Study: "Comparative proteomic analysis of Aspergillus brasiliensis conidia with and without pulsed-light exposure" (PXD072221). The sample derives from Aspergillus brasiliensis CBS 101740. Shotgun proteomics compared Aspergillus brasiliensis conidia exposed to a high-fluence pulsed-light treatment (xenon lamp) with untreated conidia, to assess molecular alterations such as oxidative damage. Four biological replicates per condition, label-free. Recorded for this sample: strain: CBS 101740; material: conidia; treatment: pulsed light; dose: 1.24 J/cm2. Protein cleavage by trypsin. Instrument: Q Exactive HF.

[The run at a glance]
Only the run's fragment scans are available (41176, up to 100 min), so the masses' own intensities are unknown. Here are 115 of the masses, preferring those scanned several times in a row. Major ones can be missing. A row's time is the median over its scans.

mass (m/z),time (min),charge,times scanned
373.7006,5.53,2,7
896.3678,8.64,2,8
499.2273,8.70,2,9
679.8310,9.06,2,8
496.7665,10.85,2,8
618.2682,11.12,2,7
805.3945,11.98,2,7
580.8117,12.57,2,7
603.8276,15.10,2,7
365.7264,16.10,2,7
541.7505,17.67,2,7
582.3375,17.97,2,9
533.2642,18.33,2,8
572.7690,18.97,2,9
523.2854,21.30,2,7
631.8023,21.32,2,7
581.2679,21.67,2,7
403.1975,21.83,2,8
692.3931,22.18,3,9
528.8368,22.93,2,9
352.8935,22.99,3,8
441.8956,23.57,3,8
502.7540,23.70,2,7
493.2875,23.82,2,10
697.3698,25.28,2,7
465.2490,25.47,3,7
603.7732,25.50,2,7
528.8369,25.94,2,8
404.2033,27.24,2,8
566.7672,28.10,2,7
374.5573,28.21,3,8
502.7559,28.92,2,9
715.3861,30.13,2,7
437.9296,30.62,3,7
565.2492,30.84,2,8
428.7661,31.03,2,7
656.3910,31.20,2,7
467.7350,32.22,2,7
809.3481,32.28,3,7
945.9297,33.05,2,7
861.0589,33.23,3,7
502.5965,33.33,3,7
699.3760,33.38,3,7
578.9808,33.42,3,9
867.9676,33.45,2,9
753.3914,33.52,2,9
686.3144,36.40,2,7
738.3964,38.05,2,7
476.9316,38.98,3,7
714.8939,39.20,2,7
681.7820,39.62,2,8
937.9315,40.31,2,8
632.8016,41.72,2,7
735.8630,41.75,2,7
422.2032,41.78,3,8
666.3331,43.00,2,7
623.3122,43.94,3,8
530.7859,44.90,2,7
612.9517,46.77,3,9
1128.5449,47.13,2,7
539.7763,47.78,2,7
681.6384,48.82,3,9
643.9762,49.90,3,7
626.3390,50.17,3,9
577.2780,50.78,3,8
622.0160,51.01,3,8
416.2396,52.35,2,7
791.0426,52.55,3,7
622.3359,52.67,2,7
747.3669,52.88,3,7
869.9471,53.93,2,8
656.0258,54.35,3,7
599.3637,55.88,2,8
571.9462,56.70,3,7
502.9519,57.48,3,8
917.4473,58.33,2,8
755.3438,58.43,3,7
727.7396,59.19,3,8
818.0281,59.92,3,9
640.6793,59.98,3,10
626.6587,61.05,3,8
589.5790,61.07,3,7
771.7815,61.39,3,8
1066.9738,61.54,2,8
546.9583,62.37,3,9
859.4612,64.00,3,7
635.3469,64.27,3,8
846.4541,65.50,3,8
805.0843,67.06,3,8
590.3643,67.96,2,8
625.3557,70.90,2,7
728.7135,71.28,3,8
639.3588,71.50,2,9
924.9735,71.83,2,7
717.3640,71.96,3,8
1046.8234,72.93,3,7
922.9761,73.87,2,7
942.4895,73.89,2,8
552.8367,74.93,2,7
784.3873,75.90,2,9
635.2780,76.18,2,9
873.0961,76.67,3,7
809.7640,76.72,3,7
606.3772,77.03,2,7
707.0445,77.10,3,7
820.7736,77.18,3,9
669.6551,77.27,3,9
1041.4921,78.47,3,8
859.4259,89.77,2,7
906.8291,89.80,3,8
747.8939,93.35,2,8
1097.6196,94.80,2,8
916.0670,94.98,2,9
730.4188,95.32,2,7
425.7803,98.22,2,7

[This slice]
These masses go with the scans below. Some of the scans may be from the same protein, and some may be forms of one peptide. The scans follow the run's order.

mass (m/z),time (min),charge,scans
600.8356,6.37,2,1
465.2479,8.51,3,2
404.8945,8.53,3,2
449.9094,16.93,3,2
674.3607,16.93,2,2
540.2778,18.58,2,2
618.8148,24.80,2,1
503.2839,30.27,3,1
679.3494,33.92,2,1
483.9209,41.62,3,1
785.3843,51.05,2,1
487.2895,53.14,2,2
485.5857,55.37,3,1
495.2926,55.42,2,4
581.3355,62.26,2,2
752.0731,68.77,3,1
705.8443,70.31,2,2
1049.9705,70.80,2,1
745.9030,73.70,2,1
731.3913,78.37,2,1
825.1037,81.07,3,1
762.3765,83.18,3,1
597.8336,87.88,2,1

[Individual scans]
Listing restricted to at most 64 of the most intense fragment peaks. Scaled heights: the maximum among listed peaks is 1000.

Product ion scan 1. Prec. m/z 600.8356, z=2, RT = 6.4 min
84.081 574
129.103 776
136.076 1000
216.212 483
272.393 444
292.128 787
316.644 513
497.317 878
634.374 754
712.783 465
Assigned peaks: {"497.317": "y4", "634.374": "y5", "292.128": "b2", "129.103": "y1-H2O", "84.081": "imm(K-NH3)", "136.076": "imm(Y)"}
Peptide matches:
1) YQFKHPRPK (confidence 90%)
From: 1,4-alpha-glucan-branching enzyme (ASPBRDRAFT_165825, A0A1L9UZT2)

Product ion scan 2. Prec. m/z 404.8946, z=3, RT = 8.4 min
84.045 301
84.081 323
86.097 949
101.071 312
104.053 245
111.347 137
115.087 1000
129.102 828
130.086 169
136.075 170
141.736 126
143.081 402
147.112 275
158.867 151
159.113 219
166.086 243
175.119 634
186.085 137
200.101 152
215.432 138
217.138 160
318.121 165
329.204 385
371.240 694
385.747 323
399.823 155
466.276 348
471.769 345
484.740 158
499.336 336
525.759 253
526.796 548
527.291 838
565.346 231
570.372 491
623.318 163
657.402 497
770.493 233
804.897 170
Assigned peaks: {"175.119": "y1", "371.240": "y3", "499.336": "y4", "570.372": "y5", "657.402": "y6", "329.204": "y6++", "770.493": "y7", "385.747": "y7++", "471.769": "y9++", "143.081": "b2", "526.796": "y10-H2O++", "527.291": "y10-NH3++", "115.087": "a2", "200.101": "internal-AQ", "84.045": "imm(Q-NH3)", "84.081": "imm(K-NH3)", "86.097": "imm(L/I)", "101.071": "imm(Q)"}
Peptide matches:
1) AAQGDLSAKPVR (confidence 99%)
From: Hyaluronan/mRNA-binding protein domain-containing protein (ASPBRDRAFT_51804, A0A1L9UWQ5)

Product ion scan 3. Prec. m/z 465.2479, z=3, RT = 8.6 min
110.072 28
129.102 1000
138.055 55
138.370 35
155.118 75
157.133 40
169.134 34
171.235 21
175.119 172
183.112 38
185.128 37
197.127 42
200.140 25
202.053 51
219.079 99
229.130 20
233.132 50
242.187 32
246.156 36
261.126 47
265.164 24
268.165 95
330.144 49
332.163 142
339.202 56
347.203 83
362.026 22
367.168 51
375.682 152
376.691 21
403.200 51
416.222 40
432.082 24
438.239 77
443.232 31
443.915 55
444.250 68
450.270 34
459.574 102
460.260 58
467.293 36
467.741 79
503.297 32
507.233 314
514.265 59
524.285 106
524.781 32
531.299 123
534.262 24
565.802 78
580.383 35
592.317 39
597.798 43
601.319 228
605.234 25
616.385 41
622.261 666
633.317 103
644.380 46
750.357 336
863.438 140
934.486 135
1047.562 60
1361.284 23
Assigned peaks: none made
Peptide matches: none found

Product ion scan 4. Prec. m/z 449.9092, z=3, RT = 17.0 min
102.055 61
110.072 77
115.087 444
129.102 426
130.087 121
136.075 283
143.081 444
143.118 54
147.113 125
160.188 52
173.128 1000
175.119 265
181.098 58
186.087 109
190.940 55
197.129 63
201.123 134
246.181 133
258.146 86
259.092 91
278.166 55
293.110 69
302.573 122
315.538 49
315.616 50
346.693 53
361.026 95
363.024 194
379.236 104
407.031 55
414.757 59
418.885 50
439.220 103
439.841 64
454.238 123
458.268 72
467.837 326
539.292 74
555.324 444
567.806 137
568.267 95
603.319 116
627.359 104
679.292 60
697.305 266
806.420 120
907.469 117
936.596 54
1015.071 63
Assigned peaks: {"175.119": "y1", "458.268": "y4", "555.324": "y5", "278.166": "y5++", "346.693": "y6++", "806.420": "y8", "907.469": "y9", "454.238": "y9++", "539.292": "y11++", "567.806": "y12++", "603.319": "y13++", "143.081": "b2", "115.087": "a2", "186.087": "internal-AGG", "110.072": "imm(H)"}
Peptide matches:
1) AAAGGLTGGHPPSVR (confidence 99%)
From: Uncharacterized protein (ASPBRDRAFT_207452, A0A1L9UKI8)

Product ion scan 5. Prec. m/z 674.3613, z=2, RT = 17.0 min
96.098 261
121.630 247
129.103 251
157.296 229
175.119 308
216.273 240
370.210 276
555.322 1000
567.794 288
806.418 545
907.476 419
Same neutral mass as scan 4, at another charge and at about the same time. Shared peaks include scan 4's y1, y5, y8, y9 and y12++.
Assigned peaks: {"175.119": "y1", "555.322": "y5", "806.418": "y8", "907.476": "y9", "567.794": "y12++"}
Peptide matches:
1) AAAGGLTGGHPPSVR (confidence 90%)
From: Uncharacterized protein (ASPBRDRAFT_207452, A0A1L9UKI8)

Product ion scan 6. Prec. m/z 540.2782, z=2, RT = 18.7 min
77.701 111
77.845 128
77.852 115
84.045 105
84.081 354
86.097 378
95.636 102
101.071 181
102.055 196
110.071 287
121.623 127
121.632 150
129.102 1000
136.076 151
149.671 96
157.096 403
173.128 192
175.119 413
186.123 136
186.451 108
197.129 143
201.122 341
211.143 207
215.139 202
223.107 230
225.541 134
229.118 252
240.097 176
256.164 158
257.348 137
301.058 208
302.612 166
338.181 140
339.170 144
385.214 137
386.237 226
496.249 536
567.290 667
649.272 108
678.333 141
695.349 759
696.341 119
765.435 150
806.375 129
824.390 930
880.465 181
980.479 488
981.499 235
Assigned peaks: {"175.119": "y1", "338.181": "y2", "496.249": "y4", "567.290": "y5", "695.349": "y6", "824.390": "y7", "980.479": "y9", "157.096": "b2", "256.164": "b3", "385.214": "b4", "678.333": "y6-NH3", "339.170": "y6-H2O++", "806.375": "y7-H2O", "129.102": "a2", "201.122": "internal-VE-CO", "229.118": "internal-VE", "84.045": "imm(E-H2O)", "101.071": "imm(Q)", "102.055": "imm(E)", "136.076": "imm(Y)"}
Peptide matches:
1) VGVEQAGTYR (confidence 99%)
From: 1,4-alpha-glucan-branching enzyme (ASPBRDRAFT_165825, A0A1L9UZT2)

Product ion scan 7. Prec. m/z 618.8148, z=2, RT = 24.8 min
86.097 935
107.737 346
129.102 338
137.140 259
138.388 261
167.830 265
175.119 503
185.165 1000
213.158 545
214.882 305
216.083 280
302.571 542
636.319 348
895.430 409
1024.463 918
Assigned peaks: {"175.119": "y1", "636.319": "y5", "895.430": "y8", "1024.463": "y9", "213.158": "b2", "185.165": "a2", "86.097": "imm(L/I)"}
Peptide matches:
1) IVEGTTGEQFR (confidence 90%)
From: Hydantoinase B/oxoprolinase domain-containing protein (ASPBRDRAFT_173442, A0A1L9UNB9)

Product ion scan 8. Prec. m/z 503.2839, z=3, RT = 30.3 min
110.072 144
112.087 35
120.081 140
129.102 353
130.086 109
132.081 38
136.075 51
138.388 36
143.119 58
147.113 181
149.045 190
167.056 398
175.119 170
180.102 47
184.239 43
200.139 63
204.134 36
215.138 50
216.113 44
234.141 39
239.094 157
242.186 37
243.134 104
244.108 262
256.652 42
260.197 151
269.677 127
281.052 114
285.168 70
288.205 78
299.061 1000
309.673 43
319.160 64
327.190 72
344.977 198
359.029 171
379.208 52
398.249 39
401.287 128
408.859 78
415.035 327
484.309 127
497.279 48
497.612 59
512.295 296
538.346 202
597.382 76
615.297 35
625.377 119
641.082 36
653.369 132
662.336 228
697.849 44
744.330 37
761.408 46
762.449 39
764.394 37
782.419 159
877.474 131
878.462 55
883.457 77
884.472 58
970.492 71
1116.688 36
Assigned peaks: {"175.119": "y1", "288.205": "y2", "401.287": "y3", "538.346": "y4", "269.677": "y4++", "653.369": "y5", "327.190": "y5++", "782.419": "y6", "883.457": "y7", "285.168": "b2", "398.249": "b3", "512.295": "b4", "256.652": "b4++", "625.377": "b5", "970.492": "b8", "764.394": "y6-H2O", "597.382": "a5", "497.279": "parent-H2O+++", "497.612": "parent-NH3+++", "110.072": "imm(H)", "112.087": "imm(R-NH3)"}
Peptide matches:
1) RQLNLTEDHLLR (confidence 99%)
From: 1,4-alpha-glucan-branching enzyme (ASPBRDRAFT_165825, A0A1L9UZT2)

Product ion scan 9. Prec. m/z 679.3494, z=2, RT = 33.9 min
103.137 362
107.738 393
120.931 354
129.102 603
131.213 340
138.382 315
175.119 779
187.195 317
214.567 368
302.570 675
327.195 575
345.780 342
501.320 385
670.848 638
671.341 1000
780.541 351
Assigned peaks: none made
Peptide matches: unassigned

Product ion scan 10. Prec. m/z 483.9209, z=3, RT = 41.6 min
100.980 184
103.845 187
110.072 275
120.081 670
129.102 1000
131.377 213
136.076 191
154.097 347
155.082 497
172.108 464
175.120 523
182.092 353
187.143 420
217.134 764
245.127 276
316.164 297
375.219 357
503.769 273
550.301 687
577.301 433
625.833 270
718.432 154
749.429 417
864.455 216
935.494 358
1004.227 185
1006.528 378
Assigned peaks: {"175.120": "y1", "550.301": "y4", "749.429": "y6", "375.219": "y6++", "864.455": "y7", "935.494": "y8", "1006.528": "y9", "503.769": "y9++", "577.301": "y10++", "625.833": "y11++", "182.092": "b2-H2O", "172.108": "a2", "217.134": "internal-PF-CO", "245.127": "internal-PF", "316.164": "internal-APF", "120.081": "imm(F)"}
Peptide matches:
1) QAPFAADAKEFVR (confidence 99%)
From: Probable endonuclease LCL3 (ASPBRDRAFT_124683, A0A1L9ULF2)

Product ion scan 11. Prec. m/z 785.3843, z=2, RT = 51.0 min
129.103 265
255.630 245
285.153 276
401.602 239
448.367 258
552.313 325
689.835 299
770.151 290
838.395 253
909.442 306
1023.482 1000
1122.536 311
Assigned peaks: {"552.313": "y4", "838.395": "y7", "909.442": "y8", "1023.482": "y9", "1122.536": "y10", "285.153": "internal-GLN"}
Peptide matches:
1) YGLNVNANGDITYR (confidence 90%)
From: 1,4-alpha-glucan-branching enzyme (ASPBRDRAFT_165825, A0A1L9UZT2)

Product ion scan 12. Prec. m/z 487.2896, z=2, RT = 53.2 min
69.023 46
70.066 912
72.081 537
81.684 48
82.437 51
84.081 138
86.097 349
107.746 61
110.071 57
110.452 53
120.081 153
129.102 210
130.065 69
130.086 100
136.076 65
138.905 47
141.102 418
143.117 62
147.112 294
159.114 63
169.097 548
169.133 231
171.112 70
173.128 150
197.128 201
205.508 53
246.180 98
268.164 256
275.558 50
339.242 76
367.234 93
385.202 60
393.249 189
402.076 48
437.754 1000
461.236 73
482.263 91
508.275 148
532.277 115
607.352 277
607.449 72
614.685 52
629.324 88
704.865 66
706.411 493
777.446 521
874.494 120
Assigned peaks: {"147.112": "y1", "246.180": "y2", "393.249": "y3", "508.275": "y4", "607.352": "y5", "706.411": "y6", "777.446": "y7", "874.494": "y8", "437.754": "y8++", "197.128": "b2", "268.164": "b3", "367.234": "b4", "129.102": "y1-H2O", "130.086": "y1-NH3", "169.133": "a2", "141.102": "internal-PA-CO", "143.117": "internal-AV-CO", "169.097": "internal-PA", "171.112": "internal-AV", "461.236": "internal-VVDF", "629.324": "internal-PAVVDF", "70.066": "imm(P)", "72.081": "imm(V)", "84.081": "imm(K-NH3)", "120.081": "imm(F)"}
Peptide matches:
1) VPAVVDFVK (confidence 99%)
From: Probable endonuclease LCL3 (ASPBRDRAFT_124683, A0A1L9ULF2)

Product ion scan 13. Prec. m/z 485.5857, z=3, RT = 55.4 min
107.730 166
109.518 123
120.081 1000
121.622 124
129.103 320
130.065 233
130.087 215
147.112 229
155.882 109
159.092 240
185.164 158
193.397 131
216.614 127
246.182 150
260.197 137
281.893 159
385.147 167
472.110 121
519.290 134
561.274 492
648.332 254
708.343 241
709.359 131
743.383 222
Assigned peaks: {"147.112": "y1", "246.182": "y2", "519.290": "y4", "648.332": "y5", "561.274": "b4", "708.343": "b5", "129.103": "y1-H2O", "130.087": "y1-NH3", "120.081": "imm(F)", "159.092": "imm(W)"}
Peptide matches:
1) QRFEFVESWVK (confidence 99%)
From: 1,4-alpha-glucan-branching enzyme (ASPBRDRAFT_165825, A0A1L9UZT2)

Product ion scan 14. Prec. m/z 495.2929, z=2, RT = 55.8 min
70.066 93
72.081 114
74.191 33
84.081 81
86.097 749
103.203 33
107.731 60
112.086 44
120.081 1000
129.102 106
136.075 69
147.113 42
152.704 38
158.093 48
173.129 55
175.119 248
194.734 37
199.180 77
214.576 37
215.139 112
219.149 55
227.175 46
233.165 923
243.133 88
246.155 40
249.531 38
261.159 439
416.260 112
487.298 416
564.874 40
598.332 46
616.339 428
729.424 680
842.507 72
Assigned peaks: {"175.119": "y1", "246.155": "y2", "416.260": "y4", "487.298": "y5", "616.339": "y6", "729.424": "y7", "842.507": "y8", "261.159": "b2", "158.093": "y1-NH3", "598.332": "y6-H2O", "233.165": "a2", "199.180": "internal-LL-CO", "215.139": "internal-LE-CO", "227.175": "internal-LL", "243.133": "internal-LE", "86.097": "imm(L/I)", "112.086": "imm(R-NH3)", "120.081": "imm(F)"}
Peptide matches:
1) FLLEAGLAR (confidence 99%)
From: Probable endonuclease LCL3 (ASPBRDRAFT_124683, A0A1L9ULF2)

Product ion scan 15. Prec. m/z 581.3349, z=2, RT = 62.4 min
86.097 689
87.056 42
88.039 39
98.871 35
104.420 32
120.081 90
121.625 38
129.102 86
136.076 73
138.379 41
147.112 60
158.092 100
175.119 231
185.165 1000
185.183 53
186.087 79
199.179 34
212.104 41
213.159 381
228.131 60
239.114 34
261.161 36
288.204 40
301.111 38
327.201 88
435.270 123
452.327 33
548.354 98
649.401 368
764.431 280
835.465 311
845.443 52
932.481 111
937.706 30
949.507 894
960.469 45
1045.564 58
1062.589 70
Assigned peaks: {"175.119": "y1", "288.204": "y2", "435.270": "y3", "548.354": "y4", "649.401": "y5", "764.431": "y6", "835.465": "y7", "949.507": "y8", "1062.589": "y9", "213.159": "b2", "327.201": "b3", "158.092": "y1-NH3", "932.481": "y8-NH3", "1045.564": "y9-NH3", "185.165": "a2", "186.087": "internal-NA", "228.131": "internal-LN", "261.161": "internal-LF", "86.097": "imm(L/I)", "87.056": "imm(N)", "88.039": "imm(D)", "120.081": "imm(F)"}
Peptide matches:
1) VLNADTLFIR (confidence 99%)
From: Probable endonuclease LCL3 (ASPBRDRAFT_124683, A0A1L9ULF2)

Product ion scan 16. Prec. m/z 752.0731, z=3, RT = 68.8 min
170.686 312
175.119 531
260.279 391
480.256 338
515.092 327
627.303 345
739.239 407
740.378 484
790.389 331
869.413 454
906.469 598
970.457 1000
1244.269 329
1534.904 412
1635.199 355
Assigned peaks: {"175.119": "y1", "480.256": "y4", "627.303": "y5", "740.378": "y6", "869.413": "y7", "970.457": "y8", "906.469": "y8-CH4SO"}
Peptide matches:
1) VKVQQIGTGTSALTELM[Oxidation]SAFR picked at isotope +1 (confidence 90%)
From: Probable endonuclease LCL3 (ASPBRDRAFT_124683, A0A1L9ULF2)

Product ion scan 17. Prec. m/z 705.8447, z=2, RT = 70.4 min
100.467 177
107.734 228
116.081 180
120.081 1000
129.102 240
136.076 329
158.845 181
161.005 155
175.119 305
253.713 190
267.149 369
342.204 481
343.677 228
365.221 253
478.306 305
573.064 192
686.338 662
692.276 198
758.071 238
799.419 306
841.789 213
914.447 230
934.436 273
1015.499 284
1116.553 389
Assigned peaks: {"175.119": "y1", "686.338": "y5", "343.677": "y5++", "799.419": "y6", "914.447": "y7", "1015.499": "y8", "1116.553": "y9", "267.149": "a2", "120.081": "imm(F)"}
Peptide matches:
1) FFTTDLPWNNR (confidence 99%)
From: 1,4-alpha-glucan-branching enzyme (ASPBRDRAFT_165825, A0A1L9UZT2)

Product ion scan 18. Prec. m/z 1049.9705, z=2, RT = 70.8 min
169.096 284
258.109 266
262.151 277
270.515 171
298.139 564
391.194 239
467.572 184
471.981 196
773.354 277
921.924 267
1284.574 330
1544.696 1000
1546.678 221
Assigned peaks: {"262.151": "y2", "391.194": "y3", "1284.574": "y11", "1544.696": "y13", "258.109": "b2", "169.096": "internal-PA", "298.139": "internal-PAE"}
Peptide matches:
1) EQPAEPYGDEAFQFVESR (confidence 90%)
From: Probable endonuclease LCL3 (ASPBRDRAFT_124683, A0A1L9ULF2)

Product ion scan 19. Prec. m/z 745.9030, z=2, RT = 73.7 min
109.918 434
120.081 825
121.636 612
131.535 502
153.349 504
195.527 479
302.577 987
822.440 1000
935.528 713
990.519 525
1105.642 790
Assigned peaks: {"822.440": "y8", "935.528": "y9", "1105.642": "y11"}
Peptide matches:
1) EAGQGLLGVVSAYAR (confidence 60%)
From: Peptidase C14 caspase domain-containing protein (ASPBRDRAFT_31585, A0A1L9UGI2), if the peptide is right

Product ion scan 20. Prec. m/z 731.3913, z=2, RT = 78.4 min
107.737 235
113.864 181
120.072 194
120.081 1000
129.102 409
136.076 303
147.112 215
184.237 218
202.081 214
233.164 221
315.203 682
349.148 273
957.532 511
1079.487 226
Assigned peaks: {"147.112": "y1", "315.203": "y3", "957.532": "y8", "202.081": "b2", "349.148": "b3", "129.102": "y1-H2O", "120.081": "imm(F)"}
Peptide matches:
1) NSFGVWEITLPAK (confidence 90%)
From: 1,4-alpha-glucan-branching enzyme (ASPBRDRAFT_165825, A0A1L9UZT2)

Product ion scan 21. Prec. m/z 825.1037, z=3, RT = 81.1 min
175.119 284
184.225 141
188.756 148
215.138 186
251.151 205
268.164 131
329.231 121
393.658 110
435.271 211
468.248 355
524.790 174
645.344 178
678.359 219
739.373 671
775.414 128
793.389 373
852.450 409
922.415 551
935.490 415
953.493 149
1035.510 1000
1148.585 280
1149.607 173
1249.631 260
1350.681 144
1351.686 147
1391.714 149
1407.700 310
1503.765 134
Assigned peaks: {"175.119": "y1", "435.271": "y3", "678.359": "y5", "793.389": "y6", "922.415": "y7", "1035.510": "y8", "1148.585": "y9", "1249.631": "y10", "1350.681": "y11", "1407.700": "y12", "251.151": "b2", "739.373": "b8", "852.450": "b9", "953.493": "b10", "1503.765": "y13-NH3", "935.490": "b10-H2O", "468.248": "b10-H2O++", "524.790": "b11-H2O++", "215.138": "internal-IT", "1351.686": "y11 M+1"}
Peptide matches:
1) LHSASTAAITIGTTILEDQDFLR (confidence 99%)
From: Aminotransferase class I/classII large domain-containing protein (ASPBRDRAFT_122243, A0A1L9UNE0)

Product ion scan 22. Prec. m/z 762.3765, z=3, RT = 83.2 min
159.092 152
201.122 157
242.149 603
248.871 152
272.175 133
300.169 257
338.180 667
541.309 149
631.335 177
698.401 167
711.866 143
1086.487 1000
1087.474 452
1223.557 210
Assigned peaks: {"338.180": "y2", "1086.487": "y9", "1223.557": "y10", "242.149": "b3", "541.309": "b5", "272.175": "internal-LW-CO", "300.169": "internal-LW", "159.092": "imm(W)"}
Peptide matches:
1) AGLLWIFNFHPSNSFTDYR (confidence 90%)
From: 1,4-alpha-glucan-branching enzyme (ASPBRDRAFT_165825, A0A1L9UZT2)

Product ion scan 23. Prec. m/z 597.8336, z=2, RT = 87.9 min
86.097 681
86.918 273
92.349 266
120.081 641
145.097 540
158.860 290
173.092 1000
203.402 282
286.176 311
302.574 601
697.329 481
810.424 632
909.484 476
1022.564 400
Assigned peaks: {"697.329": "y6", "810.424": "y7", "909.484": "y8", "1022.564": "y9", "173.092": "b2", "286.176": "b3", "145.097": "a2", "86.097": "imm(L/I)"}
Peptide matches:
1) TALVLALEETL with a sodium ion in place of a proton (+21.982 Da) (unlocalised) (confidence 40%)
From: 1,4-alpha-glucan-branching enzyme (ASPBRDRAFT_165825, A0A1L9UZT2), if the peptide is right

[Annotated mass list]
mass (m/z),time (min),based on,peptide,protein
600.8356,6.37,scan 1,YQFKHPRPK,"1,4-alpha-glucan-branching enzyme (A0A1L9UZT2)"
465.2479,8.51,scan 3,unlabelled,-
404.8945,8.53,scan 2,AAQGDLSAKPVR,Hyaluronan/mRNA-binding protein domain-containing protein (A0A1L9UWQ5)
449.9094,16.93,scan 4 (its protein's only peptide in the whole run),AAAGGLTGGHPPSVR,Uncharacterized protein (A0A1L9UKI8) (rests on one peptide)
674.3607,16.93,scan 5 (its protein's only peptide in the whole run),AAAGGLTGGHPPSVR,Uncharacterized protein (A0A1L9UKI8) (rests on one peptide)
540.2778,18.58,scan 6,VGVEQAGTYR,"1,4-alpha-glucan-branching enzyme (A0A1L9UZT2)"
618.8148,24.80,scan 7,IVEGTTGEQFR,Hydantoinase B/oxoprolinase domain-containing protein (A0A1L9UNB9)
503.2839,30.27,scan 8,RQLNLTEDHLLR,"1,4-alpha-glucan-branching enzyme (A0A1L9UZT2)"
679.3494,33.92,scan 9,unlabelled,-
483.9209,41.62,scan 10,QAPFAADAKEFVR,Probable endonuclease LCL3 (A0A1L9ULF2)
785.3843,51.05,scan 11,YGLNVNANGDITYR,"1,4-alpha-glucan-branching enzyme (A0A1L9UZT2)"
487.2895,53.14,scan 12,VPAVVDFVK,Probable endonuclease LCL3 (A0A1L9ULF2)
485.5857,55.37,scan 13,QRFEFVESWVK,"1,4-alpha-glucan-branching enzyme (A0A1L9UZT2)"
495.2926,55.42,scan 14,FLLEAGLAR,Probable endonuclease LCL3 (A0A1L9ULF2)
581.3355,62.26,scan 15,VLNADTLFIR,Probable endonuclease LCL3 (A0A1L9ULF2)
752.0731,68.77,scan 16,VKVQQIGTGTSALTELM[Oxidation]SAFR picked at isotope +1,Probable endonuclease LCL3 (A0A1L9ULF2)
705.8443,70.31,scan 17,FFTTDLPWNNR,"1,4-alpha-glucan-branching enzyme (A0A1L9UZT2)"
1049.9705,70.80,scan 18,EQPAEPYGDEAFQFVESR,Probable endonuclease LCL3 (A0A1L9ULF2)
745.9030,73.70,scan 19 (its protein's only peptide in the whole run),EAGQGLLGVVSAYAR (uncertain),"Peptidase C14 caspase domain-containing protein (A0A1L9UGI2), if the peptide is right (rests on one peptide)"
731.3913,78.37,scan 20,NSFGVWEITLPAK,"1,4-alpha-glucan-branching enzyme (A0A1L9UZT2)"
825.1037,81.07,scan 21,LHSASTAAITIGTTILEDQDFLR,Aminotransferase class I/classII large domain-containing protein (A0A1L9UNE0)
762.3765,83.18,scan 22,AGLLWIFNFHPSNSFTDYR,"1,4-alpha-glucan-branching enzyme (A0A1L9UZT2)"
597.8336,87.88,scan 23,TALVLALEETL + a sodium ion in place of a proton (+21.982 Da) (site open) (only a guess),"1,4-alpha-glucan-branching enzyme (A0A1L9UZT2), if the peptide is right"

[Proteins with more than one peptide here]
- Scans 1, 6, 8, 11, 13, 17, 20 and 22: 8 peptides of 1,4-alpha-glucan-branching enzyme (ASPBRDRAFT_165825, A0A1L9UZT2). These scans cover residues 36-46, 65-78, 106-118, 175-183, 556-567, 610-638 and 660-670 of its 692 residues. Scan 23 may belong here too.
- Scans 10, 12, 14, 15, 16 and 18: 6 peptides of Probable endonuclease LCL3 (ASPBRDRAFT_124683, A0A1L9ULF2). These scans cover residues 218-235, 268-276, 328-337, 361-373, 487-495 and 665-685 of its 883 residues.